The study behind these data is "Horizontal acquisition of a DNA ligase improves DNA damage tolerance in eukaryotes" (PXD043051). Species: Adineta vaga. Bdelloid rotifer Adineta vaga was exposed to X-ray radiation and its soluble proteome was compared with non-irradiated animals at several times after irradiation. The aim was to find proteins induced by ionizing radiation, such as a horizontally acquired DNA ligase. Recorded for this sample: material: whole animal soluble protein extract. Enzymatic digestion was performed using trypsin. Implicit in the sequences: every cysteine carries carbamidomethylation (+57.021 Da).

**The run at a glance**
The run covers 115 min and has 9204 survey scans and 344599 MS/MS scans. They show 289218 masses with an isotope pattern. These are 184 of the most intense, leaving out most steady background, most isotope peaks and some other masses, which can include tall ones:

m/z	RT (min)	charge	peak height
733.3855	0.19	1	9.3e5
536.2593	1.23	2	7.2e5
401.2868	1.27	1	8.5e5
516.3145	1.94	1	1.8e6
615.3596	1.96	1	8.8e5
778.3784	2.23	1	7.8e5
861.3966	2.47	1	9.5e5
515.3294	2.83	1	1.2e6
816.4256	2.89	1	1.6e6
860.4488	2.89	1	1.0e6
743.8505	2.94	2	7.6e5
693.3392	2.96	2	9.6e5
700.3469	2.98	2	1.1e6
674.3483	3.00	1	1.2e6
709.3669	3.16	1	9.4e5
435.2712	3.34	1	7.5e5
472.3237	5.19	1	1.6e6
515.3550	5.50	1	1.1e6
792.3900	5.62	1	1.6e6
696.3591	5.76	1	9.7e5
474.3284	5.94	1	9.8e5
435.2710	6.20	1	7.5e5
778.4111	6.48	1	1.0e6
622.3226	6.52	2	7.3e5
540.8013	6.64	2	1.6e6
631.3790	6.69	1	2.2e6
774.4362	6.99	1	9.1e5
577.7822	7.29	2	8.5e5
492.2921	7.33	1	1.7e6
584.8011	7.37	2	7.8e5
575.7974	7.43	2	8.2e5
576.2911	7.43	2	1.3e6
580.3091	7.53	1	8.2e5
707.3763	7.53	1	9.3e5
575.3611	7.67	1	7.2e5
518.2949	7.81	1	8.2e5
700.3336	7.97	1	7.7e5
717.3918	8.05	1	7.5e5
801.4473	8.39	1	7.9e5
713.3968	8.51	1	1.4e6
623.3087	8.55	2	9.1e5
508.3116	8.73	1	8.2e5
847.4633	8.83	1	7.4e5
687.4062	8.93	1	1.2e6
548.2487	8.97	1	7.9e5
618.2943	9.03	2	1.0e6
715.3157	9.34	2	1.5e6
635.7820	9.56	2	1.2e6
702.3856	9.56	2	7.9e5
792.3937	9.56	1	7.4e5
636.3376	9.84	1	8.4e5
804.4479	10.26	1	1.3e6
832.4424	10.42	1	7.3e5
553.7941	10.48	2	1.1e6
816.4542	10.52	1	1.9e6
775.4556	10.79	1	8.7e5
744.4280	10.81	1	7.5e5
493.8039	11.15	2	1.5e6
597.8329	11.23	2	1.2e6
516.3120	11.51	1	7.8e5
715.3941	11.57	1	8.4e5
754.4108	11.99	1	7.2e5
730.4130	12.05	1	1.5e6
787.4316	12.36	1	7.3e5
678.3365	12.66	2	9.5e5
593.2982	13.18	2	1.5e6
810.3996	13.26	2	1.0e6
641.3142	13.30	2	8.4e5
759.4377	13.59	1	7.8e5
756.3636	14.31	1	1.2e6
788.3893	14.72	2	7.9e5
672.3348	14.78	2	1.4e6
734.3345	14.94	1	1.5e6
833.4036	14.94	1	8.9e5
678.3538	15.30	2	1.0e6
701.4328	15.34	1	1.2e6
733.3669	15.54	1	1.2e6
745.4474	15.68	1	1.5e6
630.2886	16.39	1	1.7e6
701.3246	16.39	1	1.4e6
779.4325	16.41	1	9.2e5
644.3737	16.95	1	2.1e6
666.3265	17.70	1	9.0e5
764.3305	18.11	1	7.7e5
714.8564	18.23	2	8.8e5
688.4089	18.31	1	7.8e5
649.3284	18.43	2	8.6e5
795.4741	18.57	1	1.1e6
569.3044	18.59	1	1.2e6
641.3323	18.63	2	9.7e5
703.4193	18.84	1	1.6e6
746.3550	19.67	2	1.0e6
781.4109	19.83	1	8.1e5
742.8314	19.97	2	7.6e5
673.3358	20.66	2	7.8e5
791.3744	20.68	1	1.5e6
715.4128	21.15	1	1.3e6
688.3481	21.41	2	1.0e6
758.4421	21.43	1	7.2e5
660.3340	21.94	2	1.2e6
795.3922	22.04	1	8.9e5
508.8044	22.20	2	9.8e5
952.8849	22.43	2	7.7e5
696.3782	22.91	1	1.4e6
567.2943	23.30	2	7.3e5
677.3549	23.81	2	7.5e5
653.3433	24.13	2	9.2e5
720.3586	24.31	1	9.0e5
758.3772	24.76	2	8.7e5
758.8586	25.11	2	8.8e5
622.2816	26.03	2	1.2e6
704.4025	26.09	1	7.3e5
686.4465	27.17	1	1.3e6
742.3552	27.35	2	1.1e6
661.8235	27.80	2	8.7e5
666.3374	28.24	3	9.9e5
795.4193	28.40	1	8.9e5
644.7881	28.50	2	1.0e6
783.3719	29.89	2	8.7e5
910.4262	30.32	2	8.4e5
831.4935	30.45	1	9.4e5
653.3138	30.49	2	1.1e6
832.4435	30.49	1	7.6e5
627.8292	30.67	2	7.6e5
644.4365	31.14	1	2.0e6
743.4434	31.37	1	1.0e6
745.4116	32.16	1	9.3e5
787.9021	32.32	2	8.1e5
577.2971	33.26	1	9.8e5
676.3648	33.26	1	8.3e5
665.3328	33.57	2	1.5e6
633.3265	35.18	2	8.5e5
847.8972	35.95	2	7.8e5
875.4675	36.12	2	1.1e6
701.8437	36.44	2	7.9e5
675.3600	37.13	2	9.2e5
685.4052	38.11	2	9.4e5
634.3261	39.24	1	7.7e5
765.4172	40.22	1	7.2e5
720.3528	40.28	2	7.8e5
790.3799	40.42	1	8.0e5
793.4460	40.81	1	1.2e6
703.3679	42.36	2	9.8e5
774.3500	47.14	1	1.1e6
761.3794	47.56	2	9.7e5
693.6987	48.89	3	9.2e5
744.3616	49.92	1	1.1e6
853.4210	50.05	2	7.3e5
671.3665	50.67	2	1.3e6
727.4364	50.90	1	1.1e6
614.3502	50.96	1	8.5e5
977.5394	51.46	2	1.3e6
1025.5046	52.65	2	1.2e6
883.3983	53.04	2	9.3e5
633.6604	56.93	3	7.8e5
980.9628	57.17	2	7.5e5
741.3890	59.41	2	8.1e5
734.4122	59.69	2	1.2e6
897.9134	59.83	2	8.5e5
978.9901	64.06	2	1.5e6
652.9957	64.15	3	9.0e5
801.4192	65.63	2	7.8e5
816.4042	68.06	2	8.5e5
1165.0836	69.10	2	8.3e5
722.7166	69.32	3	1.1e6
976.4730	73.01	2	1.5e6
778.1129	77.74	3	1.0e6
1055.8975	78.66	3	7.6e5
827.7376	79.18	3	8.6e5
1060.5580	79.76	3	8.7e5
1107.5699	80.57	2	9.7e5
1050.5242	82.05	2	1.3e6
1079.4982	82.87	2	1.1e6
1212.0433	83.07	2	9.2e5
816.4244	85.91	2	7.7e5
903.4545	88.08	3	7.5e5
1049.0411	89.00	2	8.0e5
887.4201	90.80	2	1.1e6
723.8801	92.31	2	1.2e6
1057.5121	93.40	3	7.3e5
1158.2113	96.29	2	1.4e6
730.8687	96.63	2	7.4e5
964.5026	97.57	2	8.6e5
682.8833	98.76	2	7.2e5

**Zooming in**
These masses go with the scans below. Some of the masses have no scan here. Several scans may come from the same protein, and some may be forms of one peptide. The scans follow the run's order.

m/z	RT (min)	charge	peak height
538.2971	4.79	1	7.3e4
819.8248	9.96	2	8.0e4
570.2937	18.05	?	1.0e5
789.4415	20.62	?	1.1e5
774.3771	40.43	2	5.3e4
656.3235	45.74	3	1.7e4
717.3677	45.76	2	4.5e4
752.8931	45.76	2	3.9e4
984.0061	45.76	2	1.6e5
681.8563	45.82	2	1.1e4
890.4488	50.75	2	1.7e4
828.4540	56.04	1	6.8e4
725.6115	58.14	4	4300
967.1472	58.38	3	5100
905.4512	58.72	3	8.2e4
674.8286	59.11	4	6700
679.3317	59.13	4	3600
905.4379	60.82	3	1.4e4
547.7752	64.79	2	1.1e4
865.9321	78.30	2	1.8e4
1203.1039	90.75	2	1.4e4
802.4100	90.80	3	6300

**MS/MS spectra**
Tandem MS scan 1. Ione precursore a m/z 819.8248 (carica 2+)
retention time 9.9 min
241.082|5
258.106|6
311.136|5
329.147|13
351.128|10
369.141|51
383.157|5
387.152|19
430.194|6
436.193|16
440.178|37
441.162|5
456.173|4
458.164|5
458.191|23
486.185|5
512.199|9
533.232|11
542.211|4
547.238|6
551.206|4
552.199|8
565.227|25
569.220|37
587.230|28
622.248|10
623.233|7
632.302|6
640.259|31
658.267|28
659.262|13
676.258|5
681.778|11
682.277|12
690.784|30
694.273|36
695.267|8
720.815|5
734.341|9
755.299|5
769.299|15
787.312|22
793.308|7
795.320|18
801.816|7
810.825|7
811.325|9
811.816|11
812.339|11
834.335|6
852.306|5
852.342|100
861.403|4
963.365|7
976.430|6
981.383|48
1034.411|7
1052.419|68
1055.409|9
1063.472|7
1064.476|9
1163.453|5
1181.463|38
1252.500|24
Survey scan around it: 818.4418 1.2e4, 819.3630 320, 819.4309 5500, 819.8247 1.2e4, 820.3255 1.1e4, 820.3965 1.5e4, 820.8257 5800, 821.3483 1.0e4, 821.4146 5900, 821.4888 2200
Fragment ions:
* 565.23 = y4+
* 694.27 = y5+ +E
* 795.32 = y6+ +T
* 852.34 = y7+ +G
* 981.38 = y8+ +E
* 1052.42 = y9+ +A
* 1181.46 = y10+ +E
* 1252.50 = y11+ +A
* 690.78 = y12++ +Q
* 755.30 = y13++ +E
* 387.15 = b3+ +EEQ
* 458.19 = b4+ +A
* 587.23 = b5+ +E
* 658.27 = b6+ +A
* 787.31 = b7+ +E
* 676.26 = y5-H2O+
* 834.34 = y7-H2O+
* 963.37 = y8-H2O+
* 1034.41 = y9-H2O+
* 1163.45 = y10-H2O+
* 681.78 = y12-H2O++
* 682.28 = y12-NH3++
* 241.08 = b2-H2O+
* 369.14 = b3-H2O+
* 440.18 = b4-H2O+
* 441.16 = b4-NH3+
* 569.22 = b5-H2O+
* 640.26 = b6-H2O+
* 769.30 = b7-H2O+
* 430.19 = a4+
* 810.83 = precursor-H2O++
* 311.14 = internal EQA-H2O
* 329.15 = internal EQA
* 811.33 = precursor-H2O++ 13C
Peptide: EEQAEAEGTEECEK, 99%

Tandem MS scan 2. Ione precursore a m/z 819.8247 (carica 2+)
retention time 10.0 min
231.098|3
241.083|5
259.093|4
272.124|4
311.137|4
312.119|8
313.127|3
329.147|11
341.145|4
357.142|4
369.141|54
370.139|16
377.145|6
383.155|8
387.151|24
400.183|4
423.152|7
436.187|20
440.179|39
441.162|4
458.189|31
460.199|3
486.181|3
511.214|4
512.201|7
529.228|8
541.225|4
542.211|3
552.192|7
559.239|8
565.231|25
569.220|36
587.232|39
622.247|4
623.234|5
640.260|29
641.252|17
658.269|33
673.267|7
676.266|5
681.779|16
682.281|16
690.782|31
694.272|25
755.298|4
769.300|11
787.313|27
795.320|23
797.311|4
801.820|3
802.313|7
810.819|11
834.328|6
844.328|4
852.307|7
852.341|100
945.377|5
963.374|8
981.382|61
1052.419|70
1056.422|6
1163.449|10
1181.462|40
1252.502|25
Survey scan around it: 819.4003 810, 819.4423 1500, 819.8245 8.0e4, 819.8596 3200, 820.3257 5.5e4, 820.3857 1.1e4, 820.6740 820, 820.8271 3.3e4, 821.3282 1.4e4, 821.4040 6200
Same precursor as scan 1 and at about the same time. Shared peaks include that scan's y6+, y7+, y8+, y9+, y10+, y11+, y12++ and y13++.
Fragment ions:
* 436.19 = y3+ +CEK
* 565.23 = y4+ +E
* 694.27 = y5+ +E
* 795.32 = y6+ +T
* 852.34 = y7+ +G
* 981.38 = y8+ +E
* 1052.42 = y9+ +A
* 1181.46 = y10+ +E
* 1252.50 = y11+ +A
* 690.78 = y12++ +Q
* 755.30 = y13++ +E
* 259.09 = b2+ +EE
* 387.15 = b3+ +Q
* 458.19 = b4+ +A
* 587.23 = b5+ +E
* 658.27 = b6+ +A
* 787.31 = b7+ +E
* 844.33 = b8+ +G
* 945.38 = b9+ +T
* 676.27 = y5-H2O+
* 834.33 = y7-H2O+
* 963.37 = y8-H2O+
* 1163.45 = y10-H2O+
* 681.78 = y12-H2O++
* 241.08 = b2-H2O+
* 369.14 = b3-H2O+
* 440.18 = b4-H2O+
* 441.16 = b4-NH3+
* 569.22 = b5-H2O+
* 640.26 = b6-H2O+
* 769.30 = b7-H2O+
* 1056.42 = b10-H2O+
* 231.10 = a2+
* 559.24 = a5+
* 810.82 = precursor-H2O++
* 272.12 = internal AEA
* 311.14 = internal EQA-H2O
* 329.15 = internal EQA
* 400.18 = internal QAEA
* 682.28 = y12-H2O++ 13C
Peptide: EEQAEAEGTEECEK, 99%

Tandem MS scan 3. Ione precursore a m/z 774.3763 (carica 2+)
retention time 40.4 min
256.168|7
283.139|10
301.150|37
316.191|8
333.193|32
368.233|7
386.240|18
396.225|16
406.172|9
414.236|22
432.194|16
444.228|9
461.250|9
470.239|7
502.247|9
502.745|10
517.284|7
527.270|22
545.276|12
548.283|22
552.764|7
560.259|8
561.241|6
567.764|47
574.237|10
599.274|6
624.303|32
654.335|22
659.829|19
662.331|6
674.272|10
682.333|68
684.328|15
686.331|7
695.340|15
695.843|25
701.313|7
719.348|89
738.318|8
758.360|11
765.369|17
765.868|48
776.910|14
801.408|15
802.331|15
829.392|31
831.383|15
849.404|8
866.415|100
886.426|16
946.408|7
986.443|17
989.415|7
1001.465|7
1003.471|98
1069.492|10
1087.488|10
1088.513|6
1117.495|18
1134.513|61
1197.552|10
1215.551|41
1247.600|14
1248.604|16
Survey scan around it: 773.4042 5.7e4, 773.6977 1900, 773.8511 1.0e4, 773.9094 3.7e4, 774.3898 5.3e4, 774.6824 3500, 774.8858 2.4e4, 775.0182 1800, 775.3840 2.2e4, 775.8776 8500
Fragment ions:
* 333.19 = y2+ +WK
* 461.25 = y3+ +Q
* 548.28 = y4+ +S
* 662.33 = y5+ +N
* 719.35 = y6+ +G
* 866.42 = y7+ +F
* 1003.47 = y8+ +H
* 502.25 = y8++
* 1134.51 = y9+ +M
* 567.76 = y9++
* 1247.60 = y10+ +I
* 624.30 = y10++
* 659.83 = y11++ +A
* 695.34 = y12++ +A
* 301.15 = b4+
* 414.24 = b5+ +I
* 545.28 = b6+ +M
* 682.33 = b7+ +H
* 829.39 = b8+ +F
* 886.43 = b9+ +G
* 1087.49 = b11+ +NS
* 1215.55 = b12+ +Q
* 701.31 = b13++ +W
* 444.23 = y3-NH3+
* 986.44 = y8-NH3+
* 1117.50 = y9-NH3+
* 686.33 = y12-H2O++
* 283.14 = b4-H2O+
* 396.23 = b5-H2O+
* 527.27 = b6-H2O+
* 1069.49 = b11-H2O+
* 1197.55 = b12-H2O+
* 599.27 = b12-H2O++
* 386.24 = a5+
* 517.28 = a6+
* 654.34 = a7+
* 801.41 = a8+
* 765.37 = precursor-H2O++
* 765.87 = precursor-NH3++
* 256.17 = internal AAI
* 406.17 = internal FGNS
* 502.75 = y8++ 13C
* 695.84 = y12++ 13C
* 1248.60 = y10+ 13C
Peptide: GTAAIMHFGNSQWK, 99%

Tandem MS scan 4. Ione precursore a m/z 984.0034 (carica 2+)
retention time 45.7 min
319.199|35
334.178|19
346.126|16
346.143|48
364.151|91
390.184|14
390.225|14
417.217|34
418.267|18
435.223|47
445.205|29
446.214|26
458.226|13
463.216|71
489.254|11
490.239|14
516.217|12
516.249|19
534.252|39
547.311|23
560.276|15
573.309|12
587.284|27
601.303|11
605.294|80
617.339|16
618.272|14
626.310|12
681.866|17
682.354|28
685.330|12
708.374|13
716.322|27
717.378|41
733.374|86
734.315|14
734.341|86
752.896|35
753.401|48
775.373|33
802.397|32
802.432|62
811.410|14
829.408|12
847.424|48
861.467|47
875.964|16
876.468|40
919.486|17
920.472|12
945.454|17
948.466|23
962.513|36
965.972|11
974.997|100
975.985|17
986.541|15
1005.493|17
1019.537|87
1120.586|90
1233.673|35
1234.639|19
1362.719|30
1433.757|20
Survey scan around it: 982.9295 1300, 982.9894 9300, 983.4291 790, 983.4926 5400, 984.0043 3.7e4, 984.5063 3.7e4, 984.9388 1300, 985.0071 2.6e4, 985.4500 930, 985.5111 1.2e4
Fragment ions:
* 319.20 = y3+ +TAK
* 418.27 = y4+ +V
* 547.31 = y5+ +E
* 1019.54 = y10+
* 1120.59 = y11+ +T
* 1233.67 = y12+ +I
* 617.34 = y12++
* 1362.72 = y13+ +E
* 681.87 = y13++
* 1433.76 = y14+ +A
* 717.38 = y14++
* 752.90 = y15++ +A
* 802.43 = y16++ +V
* 875.96 = y17++ +F
* 919.49 = y18++ +S
* 364.15 = b3+ +ESF
* 463.22 = b4+ +V
* 534.25 = b5+ +A
* 605.29 = b6+ +A
* 734.34 = b7+ +E
* 847.42 = b8+ +I
* 948.47 = b9+ +T
* 775.37 = b15++
* 708.37 = y14-H2O++
* 346.14 = b3-H2O+
* 445.21 = b4-H2O+
* 516.25 = b5-H2O+
* 587.28 = b6-H2O+
* 716.32 = b7-H2O+
* 829.41 = b8-H2O+
* 435.22 = a4+
* 920.47 = a9+
* 975.00 = precursor-H2O++
* 334.18 = internal SFV
* 753.40 = y15++ 13C
Peptide: ESFVAAEITATKGDEVTAK, 99%

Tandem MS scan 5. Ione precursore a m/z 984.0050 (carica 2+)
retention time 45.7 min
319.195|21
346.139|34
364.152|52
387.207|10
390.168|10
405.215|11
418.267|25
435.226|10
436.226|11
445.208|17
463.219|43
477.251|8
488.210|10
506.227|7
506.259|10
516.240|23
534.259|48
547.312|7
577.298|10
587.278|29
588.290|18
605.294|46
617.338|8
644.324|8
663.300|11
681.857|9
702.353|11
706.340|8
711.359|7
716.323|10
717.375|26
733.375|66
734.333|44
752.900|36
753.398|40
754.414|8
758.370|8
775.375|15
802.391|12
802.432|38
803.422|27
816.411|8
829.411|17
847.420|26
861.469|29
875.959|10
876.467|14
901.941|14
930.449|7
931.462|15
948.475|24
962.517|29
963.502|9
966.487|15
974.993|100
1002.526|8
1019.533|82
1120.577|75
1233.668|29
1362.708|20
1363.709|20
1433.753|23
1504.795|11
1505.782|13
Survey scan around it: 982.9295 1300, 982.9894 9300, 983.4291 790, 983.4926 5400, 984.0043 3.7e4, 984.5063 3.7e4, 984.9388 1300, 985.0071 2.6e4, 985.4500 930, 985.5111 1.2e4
Same precursor as scan 4 and at about the same time. Recurring here: that scan's y12++, y13+, y13++, y14+, y14++, y15++, y16++ and y17++.
Fragment ions:
* 319.20 = y3+ +TAK
* 418.27 = y4+ +V
* 547.31 = y5+ +E
* 1019.53 = y10+
* 1120.58 = y11+ +T
* 1233.67 = y12+ +I
* 617.34 = y12++
* 1362.71 = y13+ +E
* 681.86 = y13++
* 1433.75 = y14+ +A
* 717.38 = y14++
* 1504.80 = y15+ +A
* 752.90 = y15++
* 802.43 = y16++ +V
* 875.96 = y17++ +F
* 364.15 = b3+ +ESF
* 463.22 = b4+ +V
* 534.26 = b5+ +A
* 605.29 = b6+ +A
* 734.33 = b7+ +E
* 847.42 = b8+ +I
* 948.48 = b9+ +T
* 775.38 = b15++
* 644.32 = y6-H2O+
* 931.46 = y9-NH3+
* 1002.53 = y10-NH3+
* 346.14 = b3-H2O+
* 445.21 = b4-H2O+
* 516.24 = b5-H2O+
* 587.28 = b6-H2O+
* 716.32 = b7-H2O+
* 829.41 = b8-H2O+
* 930.45 = b9-H2O+
* 901.94 = b18-H2O++
* 435.23 = a4+
* 506.26 = a5+
* 577.30 = a6+
* 706.34 = a7+
* 974.99 = precursor-H2O++
* 405.22 = internal SFVA
* 753.40 = y15++ 13C
* 876.47 = y17++ 13C
* 1363.71 = y13+ 13C
Peptide: ESFVAAEITATKGDEVTAK, 99%

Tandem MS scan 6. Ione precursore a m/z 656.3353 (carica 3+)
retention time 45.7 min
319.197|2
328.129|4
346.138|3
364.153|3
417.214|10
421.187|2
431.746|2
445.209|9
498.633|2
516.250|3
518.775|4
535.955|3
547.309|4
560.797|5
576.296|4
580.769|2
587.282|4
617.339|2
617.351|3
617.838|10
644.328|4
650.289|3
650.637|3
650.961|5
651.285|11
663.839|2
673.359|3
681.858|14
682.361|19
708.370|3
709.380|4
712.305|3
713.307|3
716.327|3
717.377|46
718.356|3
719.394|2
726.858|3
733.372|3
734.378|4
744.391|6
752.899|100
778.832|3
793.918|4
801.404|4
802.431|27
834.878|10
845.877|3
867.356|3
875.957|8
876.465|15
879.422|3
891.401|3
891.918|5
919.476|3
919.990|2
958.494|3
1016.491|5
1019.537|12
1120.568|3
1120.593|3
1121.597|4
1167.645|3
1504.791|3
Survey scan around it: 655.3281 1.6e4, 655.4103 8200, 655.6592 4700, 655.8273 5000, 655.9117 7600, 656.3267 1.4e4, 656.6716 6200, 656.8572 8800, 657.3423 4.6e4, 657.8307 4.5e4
The same neutral mass as scan 4, at another charge and at about the same time. Recurring here: that scan's y11+, y12++, y13++, y14++, y15++, y16++, y17++ and y18++.
Fragment ions:
* 319.20 = y3+ +TAK
* 547.31 = y5+ +EV
* 1019.54 = y10+
* 1120.59 = y11+ +T
* 560.80 = y11++
* 617.34 = y12++ +I
* 681.86 = y13++ +E
* 717.38 = y14++ +A
* 1504.79 = y15+ +A
* 752.90 = y15++
* 802.43 = y16++ +V
* 875.96 = y17++ +F
* 919.48 = y18++ +S
* 364.15 = b3+ +ESF
* 1120.57 = b11+
* 644.33 = y6-H2O+
* 708.37 = y14-H2O++
* 744.39 = y15-NH3++
* 793.92 = y16-NH3++
* 346.14 = b3-H2O+
* 445.21 = b4-H2O+
* 516.25 = b5-H2O+
* 587.28 = b6-H2O+
* 716.33 = b7-H2O+
* 682.36 = y13++ 13C
* 876.47 = y17++ 13C
Peptide: ESFVAAEITATKGDEVTAK, 99%

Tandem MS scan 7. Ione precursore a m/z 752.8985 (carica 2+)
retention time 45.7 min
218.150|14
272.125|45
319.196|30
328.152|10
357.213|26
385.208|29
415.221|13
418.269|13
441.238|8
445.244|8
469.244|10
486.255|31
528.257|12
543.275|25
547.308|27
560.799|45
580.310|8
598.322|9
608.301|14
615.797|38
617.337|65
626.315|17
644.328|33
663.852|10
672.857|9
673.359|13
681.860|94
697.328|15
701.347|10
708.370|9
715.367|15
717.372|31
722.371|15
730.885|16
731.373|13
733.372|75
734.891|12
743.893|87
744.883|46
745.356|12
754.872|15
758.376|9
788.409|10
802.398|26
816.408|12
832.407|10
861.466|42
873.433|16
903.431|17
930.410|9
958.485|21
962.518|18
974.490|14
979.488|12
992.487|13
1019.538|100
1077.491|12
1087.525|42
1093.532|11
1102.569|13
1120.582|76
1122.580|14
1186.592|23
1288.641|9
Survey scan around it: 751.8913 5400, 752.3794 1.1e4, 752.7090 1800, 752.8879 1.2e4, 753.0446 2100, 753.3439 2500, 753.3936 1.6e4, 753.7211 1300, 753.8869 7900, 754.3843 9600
Compared with scan 6, the neutral mass is about 462.20 Da lighter. The two peak together, so the shorter may have broken off the longer in the ion source. The peaks in common include scan 6's y3+, y5+, y10+, y11+, y11++, y12++, y13++ and y14++.
Fragment ions:
* 218.15 = y2+ +AK
* 319.20 = y3+ +T
* 418.27 = y4+ +V
* 547.31 = y5+ +E
* 1019.54 = y10+
* 1120.58 = y11+ +T
* 560.80 = y11++
* 617.34 = y12++ +I
* 681.86 = y13++ +E
* 717.37 = y14++ +A
* 272.13 = b3+ +AAE
* 385.21 = b4+ +I
* 486.26 = b5+ +T
* 958.49 = b10+
* 1087.53 = b11+ +E
* 1186.59 = b12+ +V
* 644.33 = b13++ +T
* 701.35 = y7-H2O+
* 415.22 = y8-H2O++
* 1102.57 = y11-H2O+
* 672.86 = y13-H2O++
* 708.37 = y14-H2O++
* 357.21 = a4+
* 743.89 = precursor-H2O++
* 673.36 = y13-H2O++ 13C
Peptide: AAEITATKGDEVTAK, 99%

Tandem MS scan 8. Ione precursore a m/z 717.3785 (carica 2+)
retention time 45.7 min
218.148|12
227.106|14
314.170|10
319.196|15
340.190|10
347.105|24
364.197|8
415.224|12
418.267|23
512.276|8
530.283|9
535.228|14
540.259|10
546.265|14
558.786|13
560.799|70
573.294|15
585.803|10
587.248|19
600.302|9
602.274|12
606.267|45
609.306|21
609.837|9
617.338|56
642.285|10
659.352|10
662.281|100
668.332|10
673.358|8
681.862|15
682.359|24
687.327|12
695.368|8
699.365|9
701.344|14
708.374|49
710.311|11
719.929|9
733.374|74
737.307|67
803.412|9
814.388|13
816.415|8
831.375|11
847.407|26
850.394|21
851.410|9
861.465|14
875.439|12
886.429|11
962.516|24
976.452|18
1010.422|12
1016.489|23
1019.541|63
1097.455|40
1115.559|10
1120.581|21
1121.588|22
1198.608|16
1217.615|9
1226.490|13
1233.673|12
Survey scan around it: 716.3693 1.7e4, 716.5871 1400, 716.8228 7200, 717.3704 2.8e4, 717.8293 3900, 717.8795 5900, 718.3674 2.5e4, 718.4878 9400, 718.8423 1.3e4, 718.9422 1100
Relative to scan 7, this peptide measures about 71.04 Da lighter. The two peak together, so the shorter may have broken off the longer in the ion source. Shared peaks include scan 7's y2+, y3+, y4+, y10+, y11+, y11++, y12++ and y13++. Moved by the same mass: that scan's b4+ to 314.17 (b3+ here), b5+ to 415.22 (b4+ here), b11+ to 1016.49 (b10+ here), b12+ to 1115.56 (b11+ here).
Fragment ions:
* 218.15 = y2+ +AK
* 319.20 = y3+ +T
* 418.27 = y4+ +V
* 1019.54 = y10+
* 1120.58 = y11+ +T
* 560.80 = y11++
* 1233.67 = y12+ +I
* 617.34 = y12++
* 681.86 = y13++ +E
* 314.17 = b3+ +AEI
* 415.22 = b4+ +T
* 1016.49 = b10+
* 1115.56 = b11+ +V
* 530.28 = y5-NH3+
* 701.34 = y7-H2O+
* 673.36 = y13-NH3++
* 1198.61 = b12-H2O+
* 600.30 = b12-NH3++
* 708.37 = precursor-H2O++
* 682.36 = y13++ 13C
* 1121.59 = y11+ 13C
Peptide: AEITATKGDEVTAK, 99%

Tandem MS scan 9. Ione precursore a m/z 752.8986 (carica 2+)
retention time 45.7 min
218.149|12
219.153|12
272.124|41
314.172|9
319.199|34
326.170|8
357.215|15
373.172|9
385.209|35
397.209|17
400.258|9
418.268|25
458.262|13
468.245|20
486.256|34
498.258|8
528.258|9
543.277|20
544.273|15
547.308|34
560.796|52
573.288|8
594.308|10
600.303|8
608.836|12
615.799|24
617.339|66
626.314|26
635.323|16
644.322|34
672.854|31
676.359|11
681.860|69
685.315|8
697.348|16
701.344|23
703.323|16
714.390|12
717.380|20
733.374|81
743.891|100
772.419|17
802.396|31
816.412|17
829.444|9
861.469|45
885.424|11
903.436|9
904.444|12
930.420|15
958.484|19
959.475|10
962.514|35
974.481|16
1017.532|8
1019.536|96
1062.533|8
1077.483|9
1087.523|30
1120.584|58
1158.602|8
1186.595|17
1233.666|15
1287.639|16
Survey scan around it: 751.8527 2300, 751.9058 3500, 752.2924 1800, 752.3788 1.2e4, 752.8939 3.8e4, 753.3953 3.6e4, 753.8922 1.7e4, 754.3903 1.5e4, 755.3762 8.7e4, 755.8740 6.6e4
Same precursor as scan 7 and at about the same time. The peaks in common include scan 7's y4+, y5+, y10+, y11+, y11++, y12++, y13++ and y14++.
Fragment ions:
* 218.15 = y2+ +AK
* 319.20 = y3+ +T
* 418.27 = y4+ +V
* 547.31 = y5+ +E
* 1019.54 = y10+
* 1120.58 = y11+ +T
* 560.80 = y11++
* 1233.67 = y12+ +I
* 617.34 = y12++
* 681.86 = y13++ +E
* 717.38 = y14++ +A
* 272.12 = b3+ +AAE
* 385.21 = b4+ +I
* 486.26 = b5+ +T
* 958.48 = b10+
* 1087.52 = b11+ +E
* 544.27 = b11++
* 1186.60 = b12+ +V
* 1287.64 = b13+ +T
* 644.32 = b13++
* 400.26 = y4-H2O+
* 701.34 = y7-H2O+
* 829.44 = y8-H2O+
* 672.85 = y13-H2O++
* 468.25 = b5-H2O+
* 635.32 = b13-H2O++
* 357.22 = a4+
* 458.26 = a5+
* 1158.60 = a12+
* 743.89 = precursor-H2O++
* 314.17 = internal AEI
Peptide: AAEITATKGDEVTAK, 99%

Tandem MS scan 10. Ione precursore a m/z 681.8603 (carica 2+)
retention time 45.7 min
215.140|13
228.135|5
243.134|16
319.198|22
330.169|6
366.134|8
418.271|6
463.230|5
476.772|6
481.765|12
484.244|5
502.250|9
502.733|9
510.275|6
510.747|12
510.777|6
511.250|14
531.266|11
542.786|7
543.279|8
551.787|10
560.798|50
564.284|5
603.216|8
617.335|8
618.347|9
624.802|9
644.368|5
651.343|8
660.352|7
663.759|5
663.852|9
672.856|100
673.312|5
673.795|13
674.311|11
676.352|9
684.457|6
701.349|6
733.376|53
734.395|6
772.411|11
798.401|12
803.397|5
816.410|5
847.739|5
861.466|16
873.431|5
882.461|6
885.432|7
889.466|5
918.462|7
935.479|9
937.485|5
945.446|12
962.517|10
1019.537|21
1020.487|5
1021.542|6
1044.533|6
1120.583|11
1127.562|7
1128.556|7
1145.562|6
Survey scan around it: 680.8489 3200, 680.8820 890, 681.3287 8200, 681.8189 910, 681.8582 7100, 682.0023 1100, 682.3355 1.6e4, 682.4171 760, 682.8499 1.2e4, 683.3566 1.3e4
Compared with scan 8, the neutral mass is about 71.04 Da lighter. Shared peaks include scan 8's y3+, y4+, y10+, y11+, y11++ and y12++. Shifted by that mass: that scan's b3+ to 243.13 (b2+ here), b10+ to 945.45 (b9+ here), b11+ to 1044.53 (b10+ here).
Fragment ions:
* 319.20 = y3+ +TAK
* 418.27 = y4+ +V
* 1019.54 = y10+
* 510.28 = y10++
* 1120.58 = y11+ +T
* 560.80 = y11++
* 617.34 = y12++ +I
* 243.13 = b2+ +EI
* 644.37 = b6+
* 816.41 = b8+ +GD
* 945.45 = b9+ +E
* 1044.53 = b10+ +V
* 1145.56 = b11+ +T
* 701.35 = y7-H2O+
* 551.79 = y11-H2O++
* 798.40 = b8-H2O+
* 1127.56 = b11-H2O+
* 1128.56 = b11-NH3+
* 564.28 = b11-H2O++
* 215.14 = a2+
* 672.86 = precursor-H2O++
* 330.17 = internal EVT
* 510.78 = y10++ 13C
Peptide: EITATKGDEVTAK, 99%

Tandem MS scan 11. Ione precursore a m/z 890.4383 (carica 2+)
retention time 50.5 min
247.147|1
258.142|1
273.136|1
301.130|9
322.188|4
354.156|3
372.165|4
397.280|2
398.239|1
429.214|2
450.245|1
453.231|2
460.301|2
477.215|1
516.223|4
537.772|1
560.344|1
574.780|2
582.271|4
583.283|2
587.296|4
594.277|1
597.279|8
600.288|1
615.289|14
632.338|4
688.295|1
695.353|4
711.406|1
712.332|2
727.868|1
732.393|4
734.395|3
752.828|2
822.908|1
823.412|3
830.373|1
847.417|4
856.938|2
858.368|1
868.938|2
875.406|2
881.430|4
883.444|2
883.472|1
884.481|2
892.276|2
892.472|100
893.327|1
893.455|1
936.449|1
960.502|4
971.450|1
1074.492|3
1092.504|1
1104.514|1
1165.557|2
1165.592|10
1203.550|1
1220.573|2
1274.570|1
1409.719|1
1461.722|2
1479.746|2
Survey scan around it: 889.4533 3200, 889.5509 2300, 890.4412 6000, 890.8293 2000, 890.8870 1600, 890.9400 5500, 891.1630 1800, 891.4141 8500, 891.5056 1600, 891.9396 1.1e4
Fragment ions:
* 632.34 = y5+
* 1165.59 = y10+
* 1479.75 = y14+
* 301.13 = b2+ +HY
* 372.17 = b3+ +A
* 516.22 = b5+ +GS
* 615.29 = b6+ +V
* 712.33 = b7+ +P
* 875.41 = b8+ +Y
* 574.78 = b11++ +TAT
* 258.14 = y2-H2O+
* 1461.72 = y14-H2O+
* 354.16 = b3-H2O+
* 597.28 = b6-H2O+
* 594.28 = b12-H2O++
* 273.14 = a2+
* 587.30 = a6+
* 847.42 = a8+
* 881.43 = precursor-H2O++
* 429.21 = internal WIE
Peptide: HYAGSVPYTATGWIEK, 45% or HYAGSVPYTATGWLEK, 45%
I/L variants: identical fragment masses.

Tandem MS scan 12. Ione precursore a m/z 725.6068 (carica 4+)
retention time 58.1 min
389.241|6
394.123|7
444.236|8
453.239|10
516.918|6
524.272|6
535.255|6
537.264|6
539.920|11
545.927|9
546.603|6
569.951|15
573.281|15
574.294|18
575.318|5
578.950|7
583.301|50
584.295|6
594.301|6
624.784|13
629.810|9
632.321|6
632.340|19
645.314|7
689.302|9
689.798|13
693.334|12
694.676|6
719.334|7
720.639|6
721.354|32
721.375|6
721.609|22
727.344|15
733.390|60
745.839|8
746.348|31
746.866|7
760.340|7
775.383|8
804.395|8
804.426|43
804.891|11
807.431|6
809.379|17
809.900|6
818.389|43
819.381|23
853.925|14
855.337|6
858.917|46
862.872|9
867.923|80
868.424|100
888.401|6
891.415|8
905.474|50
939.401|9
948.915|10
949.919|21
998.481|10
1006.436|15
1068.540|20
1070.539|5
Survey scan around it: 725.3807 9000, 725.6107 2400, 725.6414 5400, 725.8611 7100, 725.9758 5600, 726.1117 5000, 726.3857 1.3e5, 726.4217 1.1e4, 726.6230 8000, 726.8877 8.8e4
Fragment ions:
* 389.24 = y3+ +LEK
* 575.32 = y4+ +W
* 632.34 = y5+ +G
* 733.39 = y6+ +T
* 804.43 = y7+ +A
* 905.47 = y8+ +T
* 453.24 = y8++
* 1068.54 = y9+ +Y
* 583.30 = y10++ +P
* 594.30 = b6+
* 516.92 = b14+++
* 818.39 = b15++ +S
* 545.93 = b15+++
* 867.92 = b16++ +V
* 578.95 = b16+++
* 444.24 = y8-H2O++
* 574.29 = y10-H2O++
* 809.38 = b15-H2O++
* 858.92 = b16-H2O++
* 721.35 = precursor-NH3++++
* 721.61 = precursor-NH3++++ 13C
* 868.42 = b16++ 13C
Peptide: GKAEAHFEIHHYAGSVPYTATGWLEK, 90%

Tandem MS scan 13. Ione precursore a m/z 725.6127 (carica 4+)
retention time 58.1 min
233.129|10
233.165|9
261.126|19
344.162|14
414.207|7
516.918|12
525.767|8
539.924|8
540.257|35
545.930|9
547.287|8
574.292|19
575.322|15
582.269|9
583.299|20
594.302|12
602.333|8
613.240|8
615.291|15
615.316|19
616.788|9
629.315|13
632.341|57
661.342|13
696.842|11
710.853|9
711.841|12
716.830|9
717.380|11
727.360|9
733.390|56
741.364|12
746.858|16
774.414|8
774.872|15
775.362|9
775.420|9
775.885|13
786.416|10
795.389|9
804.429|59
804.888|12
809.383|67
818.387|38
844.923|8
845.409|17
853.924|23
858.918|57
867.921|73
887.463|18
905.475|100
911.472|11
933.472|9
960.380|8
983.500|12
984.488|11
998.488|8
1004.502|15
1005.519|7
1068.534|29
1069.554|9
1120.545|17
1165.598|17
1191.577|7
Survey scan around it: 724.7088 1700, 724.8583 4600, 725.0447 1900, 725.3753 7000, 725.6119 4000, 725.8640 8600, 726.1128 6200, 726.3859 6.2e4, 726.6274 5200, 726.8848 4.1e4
Same precursor as scan 12 and at about the same time. Shared peaks include scan 12's b16++, y4+, y5+, y6+, y7+, y8+, y9+ and y10++.
Fragment ions:
* 575.32 = y4+
* 632.34 = y5+ +G
* 733.39 = y6+ +T
* 804.43 = y7+ +A
* 905.48 = y8+ +T
* 1068.53 = y9+ +Y
* 1165.60 = y10+ +P
* 583.30 = y10++
* 594.30 = b6+
* 741.36 = b7+ +F
* 983.50 = b9+ +EI
* 1120.55 = b10+ +H
* 629.32 = b11++ +H
* 710.85 = b12++ +Y
* 774.87 = b14++ +AG
* 516.92 = b14+++
* 818.39 = b15++ +S
* 545.93 = b15+++
* 867.92 = b16++ +V
* 615.32 = y5-NH3+
* 786.42 = y7-H2O+
* 887.46 = y8-H2O+
* 525.77 = y9-H2O++
* 574.29 = y10-H2O++
* 809.38 = b15-H2O++
* 858.92 = b16-H2O++
* 233.13 = internal PY-CO
* 261.13 = internal PY
Peptide: GKAEAHFEIHHYAGSVPYTATGWLEK, 99%

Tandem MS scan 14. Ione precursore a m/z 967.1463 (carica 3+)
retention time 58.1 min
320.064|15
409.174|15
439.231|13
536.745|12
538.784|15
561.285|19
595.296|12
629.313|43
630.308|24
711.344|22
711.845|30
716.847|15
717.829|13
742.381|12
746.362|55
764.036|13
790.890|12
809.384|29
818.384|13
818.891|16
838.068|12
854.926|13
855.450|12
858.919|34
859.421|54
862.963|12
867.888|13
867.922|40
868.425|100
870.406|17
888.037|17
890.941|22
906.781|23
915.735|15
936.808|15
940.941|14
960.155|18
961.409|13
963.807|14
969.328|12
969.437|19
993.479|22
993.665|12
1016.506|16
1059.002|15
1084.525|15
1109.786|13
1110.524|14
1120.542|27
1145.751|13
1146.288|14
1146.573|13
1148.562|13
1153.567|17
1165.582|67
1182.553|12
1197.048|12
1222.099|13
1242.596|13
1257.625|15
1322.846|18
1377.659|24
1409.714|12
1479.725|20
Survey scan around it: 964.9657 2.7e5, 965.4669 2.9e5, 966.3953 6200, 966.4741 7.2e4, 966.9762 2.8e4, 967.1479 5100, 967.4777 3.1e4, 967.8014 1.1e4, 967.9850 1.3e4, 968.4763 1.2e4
The same neutral mass as scan 13, in a different charge state and at about the same time. Recurring here: that scan's b10+, b11++, b15++, b16++ and y10+.
Fragment ions:
* 1165.58 = y10+
* 1479.73 = y14+
* 1153.57 = y20++
* 1222.10 = y21++ +H
* 870.41 = b8+
* 1120.54 = b10+ +IH
* 1257.63 = b11+ +H
* 629.31 = b11++
* 746.36 = b13++ +YA
* 818.38 = b15++ +GS
* 867.92 = b16++ +V
* 1148.56 = y10-NH3+
* 439.23 = b5-H2O+
* 809.38 = b15-H2O++
* 858.92 = b16-H2O++
* 859.42 = b16-NH3++
* 818.89 = b15++ 13C
Peptide: GKAEAHFEIHHYAGSVPYTATGWLEK, 90%

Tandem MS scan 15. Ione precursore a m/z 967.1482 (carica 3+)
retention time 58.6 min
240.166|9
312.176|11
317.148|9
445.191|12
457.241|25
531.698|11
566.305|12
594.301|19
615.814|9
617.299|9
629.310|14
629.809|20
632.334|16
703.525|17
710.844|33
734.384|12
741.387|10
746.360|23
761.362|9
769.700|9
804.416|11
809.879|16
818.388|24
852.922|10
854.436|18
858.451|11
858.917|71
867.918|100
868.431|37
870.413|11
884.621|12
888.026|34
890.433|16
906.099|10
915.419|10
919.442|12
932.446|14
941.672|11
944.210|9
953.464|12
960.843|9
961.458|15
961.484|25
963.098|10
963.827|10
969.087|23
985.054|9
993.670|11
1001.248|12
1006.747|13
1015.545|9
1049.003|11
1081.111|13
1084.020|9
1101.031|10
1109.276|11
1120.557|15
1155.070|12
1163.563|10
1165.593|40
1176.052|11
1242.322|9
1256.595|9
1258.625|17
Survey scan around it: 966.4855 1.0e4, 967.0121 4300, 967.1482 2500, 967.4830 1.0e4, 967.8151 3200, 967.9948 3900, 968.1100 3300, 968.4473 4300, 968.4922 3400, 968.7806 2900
The same neutral mass as scan 13, at another charge. The peaks in common include that scan's b10+, b11++, b12++, b15++, b16++, y5+, y7+ and y10+.
Fragment ions:
* 632.33 = y5+
* 804.42 = y7+ +AT
* 1165.59 = y10+ +PYT
* 890.43 = y16++
* 457.24 = b5+
* 594.30 = b6+ +H
* 870.41 = b8+ +FE
* 1120.56 = b10+ +IH
* 629.31 = b11++ +H
* 710.84 = b12++ +Y
* 746.36 = b13++ +A
* 818.39 = b15++ +GS
* 867.92 = b16++ +V
* 1084.02 = b20++
* 809.88 = b15-NH3++
* 858.92 = b16-H2O++
* 566.31 = a6+
* 961.46 = precursor-NH3+++
* 629.81 = b11++ 13C
Peptide: GKAEAHFEIHHYAGSVPYTATGWLEK, 90%

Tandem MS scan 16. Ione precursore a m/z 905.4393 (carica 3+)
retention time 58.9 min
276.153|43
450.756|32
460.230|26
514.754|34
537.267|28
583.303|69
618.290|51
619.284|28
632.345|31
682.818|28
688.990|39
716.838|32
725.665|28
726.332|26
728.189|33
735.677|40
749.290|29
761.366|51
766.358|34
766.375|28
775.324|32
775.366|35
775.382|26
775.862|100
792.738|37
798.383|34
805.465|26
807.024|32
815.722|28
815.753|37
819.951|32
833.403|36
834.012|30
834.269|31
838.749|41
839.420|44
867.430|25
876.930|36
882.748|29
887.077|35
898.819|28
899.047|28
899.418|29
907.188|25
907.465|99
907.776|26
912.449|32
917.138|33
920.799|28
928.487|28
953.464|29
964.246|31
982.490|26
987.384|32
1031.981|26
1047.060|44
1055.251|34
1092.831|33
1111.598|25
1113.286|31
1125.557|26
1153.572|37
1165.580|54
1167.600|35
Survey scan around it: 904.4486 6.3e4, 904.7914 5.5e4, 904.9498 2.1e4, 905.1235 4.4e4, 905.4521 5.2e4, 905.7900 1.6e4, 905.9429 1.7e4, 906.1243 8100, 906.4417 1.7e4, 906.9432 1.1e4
Compared with scan 12, this peptide measures about 185.10 Da lighter. Recurring here: scan 12's y5+ and y10++. Shifted by that mass, divided by the ion's charge: that scan's b16++ to 775.37 (b14++ here).
Fragment ions:
* 276.15 = y2+ +EK
* 632.35 = y5+ +GWL
* 1165.58 = y10+
* 583.30 = y10++
* 1153.57 = y20++
* 838.75 = y22+++ +AH
* 798.38 = b7+
* 618.29 = b10++ +HHY
* 775.37 = b14++
* 716.84 = b13-H2O++
* 766.36 = b14-H2O++
Peptide: AEAHFEIHHYAGSVPYTATGWLEK, 90%

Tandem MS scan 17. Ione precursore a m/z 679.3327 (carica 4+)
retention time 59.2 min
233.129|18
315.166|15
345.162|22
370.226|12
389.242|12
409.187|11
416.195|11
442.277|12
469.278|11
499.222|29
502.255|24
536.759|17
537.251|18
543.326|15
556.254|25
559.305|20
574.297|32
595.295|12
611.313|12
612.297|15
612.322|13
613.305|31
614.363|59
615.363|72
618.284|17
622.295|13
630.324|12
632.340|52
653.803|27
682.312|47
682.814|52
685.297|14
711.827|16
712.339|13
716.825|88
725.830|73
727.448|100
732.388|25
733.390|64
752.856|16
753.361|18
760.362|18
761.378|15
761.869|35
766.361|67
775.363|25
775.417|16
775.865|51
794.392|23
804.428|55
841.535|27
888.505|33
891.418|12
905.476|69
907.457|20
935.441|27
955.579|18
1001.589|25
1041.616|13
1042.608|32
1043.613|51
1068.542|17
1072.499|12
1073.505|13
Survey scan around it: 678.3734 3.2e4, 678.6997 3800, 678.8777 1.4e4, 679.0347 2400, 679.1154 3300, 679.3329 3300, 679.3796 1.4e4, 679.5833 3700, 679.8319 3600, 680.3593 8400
Same neutral mass as scan 16, at another charge and at about the same time. Recurring here: scan 16's b10++, b14++ and y5+.
Fragment ions:
* 389.24 = y3+ +LEK
* 632.34 = y5+ +GW
* 733.39 = y6+ +T
* 804.43 = y7+ +A
* 905.48 = y8+ +T
* 1068.54 = y9+ +Y
* 409.19 = b4+
* 556.25 = b5+ +F
* 685.30 = b6+ +E
* 935.44 = b8+ +IH
* 1072.50 = b9+ +H
* 536.76 = b9++
* 618.28 = b10++ +Y
* 653.80 = b11++ +A
* 682.31 = b12++ +G
* 725.83 = b13++ +S
* 775.36 = b14++ +V
* 574.30 = y10-H2O++
* 716.83 = b13-H2O++
* 766.36 = b14-H2O++
* 315.17 = internal AGSV
* 416.20 = internal ATGW
* 682.81 = b12++ 13C
* 1073.51 = b9+ 13C
Peptide: AEAHFEIHHYAGSVPYTATGWLEK, 99%

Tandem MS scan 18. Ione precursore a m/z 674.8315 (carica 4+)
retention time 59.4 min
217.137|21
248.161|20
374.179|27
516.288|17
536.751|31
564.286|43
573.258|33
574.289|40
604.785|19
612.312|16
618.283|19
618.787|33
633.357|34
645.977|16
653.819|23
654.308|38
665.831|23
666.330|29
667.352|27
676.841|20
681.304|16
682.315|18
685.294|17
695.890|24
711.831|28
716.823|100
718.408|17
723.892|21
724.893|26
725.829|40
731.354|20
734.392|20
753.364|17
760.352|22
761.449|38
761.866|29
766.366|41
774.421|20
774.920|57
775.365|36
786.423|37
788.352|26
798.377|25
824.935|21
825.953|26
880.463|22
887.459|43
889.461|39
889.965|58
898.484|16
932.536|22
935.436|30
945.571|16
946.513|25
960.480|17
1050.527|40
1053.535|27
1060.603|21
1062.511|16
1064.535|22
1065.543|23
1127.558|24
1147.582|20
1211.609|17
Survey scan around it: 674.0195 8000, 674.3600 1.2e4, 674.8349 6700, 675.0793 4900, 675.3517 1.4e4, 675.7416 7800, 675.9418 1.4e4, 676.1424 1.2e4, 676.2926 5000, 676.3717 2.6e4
Fragment ions:
* 786.42 = y7+
* 887.46 = y8+ +T
* 1050.53 = y9+ +Y
* 1147.58 = y10+ +P
* 574.29 = y10++
* 667.35 = y12++ +SV
* 685.29 = b6+
* 798.38 = b7+ +I
* 935.44 = b8+ +H
* 536.75 = b9++ +H
* 618.28 = b10++ +Y
* 682.32 = b12++ +AG
* 725.83 = b13++ +S
* 775.37 = b14++ +V
* 1062.51 = y19-NH3++
* 716.82 = b13-H2O++
* 766.37 = b14-H2O++
Peptide: AEAHFEIHHYAGSVPYTAT[Dehydrated]GWLEK, 20% or AEAHFEIHHYAGSVPYTATGWLE[Dehydrated]K, 10%
These differ only in where the modification sits.

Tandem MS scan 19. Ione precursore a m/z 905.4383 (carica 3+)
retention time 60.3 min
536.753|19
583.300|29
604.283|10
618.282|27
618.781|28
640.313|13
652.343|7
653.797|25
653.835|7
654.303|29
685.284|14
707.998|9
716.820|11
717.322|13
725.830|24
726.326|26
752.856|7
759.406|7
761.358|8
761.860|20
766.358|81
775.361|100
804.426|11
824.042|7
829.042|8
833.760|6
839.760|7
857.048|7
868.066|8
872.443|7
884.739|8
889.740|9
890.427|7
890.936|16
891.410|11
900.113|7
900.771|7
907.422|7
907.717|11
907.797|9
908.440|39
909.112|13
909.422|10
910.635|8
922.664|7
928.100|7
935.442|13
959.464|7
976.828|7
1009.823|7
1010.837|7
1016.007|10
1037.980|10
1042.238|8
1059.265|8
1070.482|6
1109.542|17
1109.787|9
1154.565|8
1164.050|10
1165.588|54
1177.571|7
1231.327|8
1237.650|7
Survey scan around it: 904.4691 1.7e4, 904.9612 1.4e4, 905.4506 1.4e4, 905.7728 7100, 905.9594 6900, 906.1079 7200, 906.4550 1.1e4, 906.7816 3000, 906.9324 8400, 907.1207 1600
The same precursor as scan 16. Recurring here: that scan's b10++, b14++, y10+ and y10++.
Fragment ions:
* 804.43 = y7+
* 1165.59 = y10+ +PYT
* 583.30 = y10++
* 890.43 = y16++
* 685.28 = b6+
* 935.44 = b8+ +IH
* 536.75 = b9++ +H
* 618.28 = b10++ +Y
* 653.80 = b11++ +A
* 725.83 = b13++ +GS
* 775.36 = b14++ +V
* 1070.48 = b20++
* 716.82 = b13-H2O++
* 766.36 = b14-H2O++
* 618.78 = b10++ 13C
* 654.30 = b11++ 13C
* 717.32 = b13-H2O++ 13C
* 726.33 = b13++ 13C
Peptide: AEAHFEIHHYAGSVPYTATGWLEK, 90%

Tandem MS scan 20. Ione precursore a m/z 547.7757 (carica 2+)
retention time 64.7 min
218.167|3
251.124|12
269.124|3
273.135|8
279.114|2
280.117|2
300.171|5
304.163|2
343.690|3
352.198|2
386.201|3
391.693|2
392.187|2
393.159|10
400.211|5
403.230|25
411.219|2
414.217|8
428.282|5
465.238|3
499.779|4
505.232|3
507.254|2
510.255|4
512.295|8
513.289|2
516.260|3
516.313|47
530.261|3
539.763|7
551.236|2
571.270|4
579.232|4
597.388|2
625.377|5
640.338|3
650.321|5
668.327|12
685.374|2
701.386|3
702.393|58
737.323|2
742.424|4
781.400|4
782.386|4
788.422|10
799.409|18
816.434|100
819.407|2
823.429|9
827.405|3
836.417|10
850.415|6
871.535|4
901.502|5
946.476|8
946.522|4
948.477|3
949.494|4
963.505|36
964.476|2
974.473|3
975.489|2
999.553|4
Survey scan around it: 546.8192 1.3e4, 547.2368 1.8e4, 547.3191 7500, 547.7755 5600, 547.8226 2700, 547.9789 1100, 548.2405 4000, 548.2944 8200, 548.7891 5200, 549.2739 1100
Fragment ions:
* 304.16 = y2+ +ER
* 403.23 = y3+ +V
* 516.31 = y4+ +L
* 702.39 = y5+ +W
* 816.43 = y6+ +N
* 963.51 = y7+ +F
* 279.11 = b2+ +MF
* 393.16 = b3+ +N
* 579.23 = b4+ +W
* 386.20 = y3-NH3+
* 685.37 = y5-NH3+
* 799.41 = y6-NH3+
* 400.21 = y6-NH3++
* 946.48 = y7-NH3+
* 251.12 = a2+
* 300.17 = internal WL
Peptide: MFNWLVER, 99%
Looks chimeric with: LRNQIAGFITHLMK, charge 3, m/z 547.98; its peaks: b4+ 512.30, b5+ 625.38, y6+ 742.42, y8+ 946.52

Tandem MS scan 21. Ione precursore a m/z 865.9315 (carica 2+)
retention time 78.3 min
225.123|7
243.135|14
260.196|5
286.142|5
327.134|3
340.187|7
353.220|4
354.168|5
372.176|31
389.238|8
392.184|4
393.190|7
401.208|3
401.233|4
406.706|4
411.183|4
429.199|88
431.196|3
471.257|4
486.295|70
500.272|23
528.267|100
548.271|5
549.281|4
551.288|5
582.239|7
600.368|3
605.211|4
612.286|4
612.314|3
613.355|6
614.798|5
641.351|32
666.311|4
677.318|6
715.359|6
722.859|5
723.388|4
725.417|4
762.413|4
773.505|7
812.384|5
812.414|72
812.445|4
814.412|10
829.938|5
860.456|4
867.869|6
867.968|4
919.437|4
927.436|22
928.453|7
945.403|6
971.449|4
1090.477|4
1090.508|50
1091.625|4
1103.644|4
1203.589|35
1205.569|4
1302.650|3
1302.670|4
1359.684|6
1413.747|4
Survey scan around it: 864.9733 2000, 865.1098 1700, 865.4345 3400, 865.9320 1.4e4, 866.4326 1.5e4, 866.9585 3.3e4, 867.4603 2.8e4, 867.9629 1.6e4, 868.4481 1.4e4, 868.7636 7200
Fragment ions:
* 260.20 = y2+ +LK
* 389.24 = y3+ +E
* 486.30 = y4+ +P
* 715.36 = y6+ +ND
* 812.41 = y7+ +P
* 406.71 = y7++
* 927.44 = y8+ +D
* 1090.51 = y9+ +Y
* 1203.59 = y10+ +I
* 1302.65 = y11+ +V
* 1359.68 = y12+ +G
* 243.14 = b2+ +[Acetyl]-SI
* 372.18 = b3+ +E
* 429.20 = b4+ +G
* 528.27 = b5+ +V
* 641.35 = b6+ +I
* 919.44 = b8+ +YD
* 225.12 = b2-H2O+
* 354.17 = b3-H2O+
* 411.18 = b4-H2O+
* 500.27 = a5+
* 613.36 = a6+
* 286.14 = internal EGV
* 340.19 = internal PEL
* 392.18 = internal IYD
* 666.31 = internal PNDPEL
Peptide: [Acetyl]-SIEGVIYDPNDPELK, 99%

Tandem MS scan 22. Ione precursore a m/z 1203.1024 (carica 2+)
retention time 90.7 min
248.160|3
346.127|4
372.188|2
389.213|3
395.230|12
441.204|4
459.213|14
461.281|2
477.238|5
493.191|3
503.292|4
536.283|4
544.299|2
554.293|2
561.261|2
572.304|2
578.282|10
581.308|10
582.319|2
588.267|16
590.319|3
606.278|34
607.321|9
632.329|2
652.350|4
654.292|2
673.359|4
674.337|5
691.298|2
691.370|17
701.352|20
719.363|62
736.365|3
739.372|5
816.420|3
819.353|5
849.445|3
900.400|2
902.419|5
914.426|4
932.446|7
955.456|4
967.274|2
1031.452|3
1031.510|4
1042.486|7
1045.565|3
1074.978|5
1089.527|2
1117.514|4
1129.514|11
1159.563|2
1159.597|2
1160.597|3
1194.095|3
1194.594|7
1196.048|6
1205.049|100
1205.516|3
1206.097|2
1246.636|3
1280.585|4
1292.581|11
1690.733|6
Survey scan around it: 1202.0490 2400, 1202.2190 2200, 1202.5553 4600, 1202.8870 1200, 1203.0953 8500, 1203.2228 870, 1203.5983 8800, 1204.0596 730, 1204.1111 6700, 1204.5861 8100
Fragment ions:
* 389.21 = y4+
* 536.28 = y5+ +F
* 607.32 = y6+ +A
* 736.37 = y7+ +E
* 849.45 = y8+ +L
* 1045.57 = y10+ +PV
* 1159.60 = y11+ +N
* 1246.64 = y12+ +S
* 691.30 = b6+
* 819.35 = b7+ +Q
* 932.45 = b8+ +I
* 1031.51 = b9+ +V
* 1159.56 = b10+ +Q
* 372.19 = y4-NH3+
* 914.43 = b8-H2O+
* 1194.10 = precursor-H2O++
* 1194.59 = precursor-NH3++
Peptide: TMTLEDQIVQSNPVLEAFGNAK, 90%

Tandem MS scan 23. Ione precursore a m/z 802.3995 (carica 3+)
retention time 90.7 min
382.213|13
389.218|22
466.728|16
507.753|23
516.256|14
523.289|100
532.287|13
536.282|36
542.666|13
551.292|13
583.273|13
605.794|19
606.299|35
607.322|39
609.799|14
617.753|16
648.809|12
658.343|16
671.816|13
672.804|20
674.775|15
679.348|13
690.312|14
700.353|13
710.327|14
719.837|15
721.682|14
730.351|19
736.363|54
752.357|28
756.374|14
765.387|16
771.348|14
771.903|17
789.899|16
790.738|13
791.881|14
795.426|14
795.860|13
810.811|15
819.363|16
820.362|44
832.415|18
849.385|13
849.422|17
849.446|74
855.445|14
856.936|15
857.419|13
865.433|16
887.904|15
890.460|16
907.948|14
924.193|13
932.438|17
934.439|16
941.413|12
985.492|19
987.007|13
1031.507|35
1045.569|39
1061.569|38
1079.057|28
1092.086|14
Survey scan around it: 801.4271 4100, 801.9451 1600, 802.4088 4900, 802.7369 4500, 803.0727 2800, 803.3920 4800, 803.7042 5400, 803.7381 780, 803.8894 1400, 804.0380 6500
Same neutral mass as scan 22, in a different charge state and at about the same time. Recurring here: scan 22's b8+, b9+, y4+, y5+, y6+, y7+, y8+ and y10+.
Fragment ions:
* 389.22 = y4+
* 536.28 = y5+ +F
* 607.32 = y6+ +A
* 736.36 = y7+ +E
* 849.45 = y8+ +L
* 1045.57 = y10+ +PV
* 523.29 = y10++
* 819.36 = b7+
* 932.44 = b8+ +I
* 1031.51 = b9+ +V
* 832.42 = y8-NH3+
* 679.35 = y13-NH3++
Peptide: TMTLEDQIVQSNPVLEAFGNAK, 90%

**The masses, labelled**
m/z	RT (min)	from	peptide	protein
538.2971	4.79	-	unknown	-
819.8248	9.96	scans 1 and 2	EEQAEAEGTEECEK	Myosin heavy chain (A0A814UHK3)
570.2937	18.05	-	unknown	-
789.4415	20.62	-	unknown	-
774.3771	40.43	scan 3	GTAAIMHFGNSQWK	Myosin heavy chain (A0A814UHK3)
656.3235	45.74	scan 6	ESFVAAEITATKGDEVTAK	Myosin heavy chain (A0A814UHK3)
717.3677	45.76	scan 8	AEITATKGDEVTAK	Myosin heavy chain (A0A814UHK3)
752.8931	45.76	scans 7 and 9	AAEITATKGDEVTAK	Myosin heavy chain (A0A814UHK3)
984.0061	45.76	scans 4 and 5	ESFVAAEITATKGDEVTAK	Myosin heavy chain (A0A814UHK3)
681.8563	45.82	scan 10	EITATKGDEVTAK	Myosin heavy chain (A0A814UHK3)
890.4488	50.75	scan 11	HYAGSVPYTATGWIEK (I or L uncertain)	Myosin heavy chain (A0A814UHK3)
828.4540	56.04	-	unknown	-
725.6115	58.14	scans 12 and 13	GKAEAHFEIHHYAGSVPYTATGWLEK	Myosin heavy chain (A0A814UHK3)
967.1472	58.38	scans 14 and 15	GKAEAHFEIHHYAGSVPYTATGWLEK	Myosin heavy chain (A0A814UHK3)
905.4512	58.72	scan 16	AEAHFEIHHYAGSVPYTATGWLEK	Myosin heavy chain (A0A814UHK3)
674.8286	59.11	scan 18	AEAHFEIHHYAGSVPYTAT[Dehydrated]GWLEK (only a guess)	Myosin heavy chain (A0A814UHK3), if the peptide is right
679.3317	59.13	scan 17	AEAHFEIHHYAGSVPYTATGWLEK	Myosin heavy chain (A0A814UHK3)
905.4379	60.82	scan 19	AEAHFEIHHYAGSVPYTATGWLEK	Myosin heavy chain (A0A814UHK3)
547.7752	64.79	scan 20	MFNWLVER	Myosin heavy chain (A0A814UHK3)
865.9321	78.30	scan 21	[Acetyl]-SIEGVIYDPNDPELK	Myosin heavy chain (A0A814UHK3)
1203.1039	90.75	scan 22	TMTLEDQIVQSNPVLEAFGNAK	Myosin heavy chain (A0A814UHK3)
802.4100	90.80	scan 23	TMTLEDQIVQSNPVLEAFGNAK	Myosin heavy chain (A0A814UHK3)

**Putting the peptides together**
- Scans 1, 2, 3, 4, 5, 6, 7, 8, 9, 10, 11, 12, 13, 14, 15, 16, 17, 19, 20, 21, 22 and 23: 12 peptides of Myosin heavy chain (EDS130_LOCUS23763, A0A814UHK3, Adineta ricciae). These scans cover residues 2-16, 50-68, 250-271, 389-402, 407-420, 472-479 and 608-633 of its 1994 residues. Scan 18 may belong here too.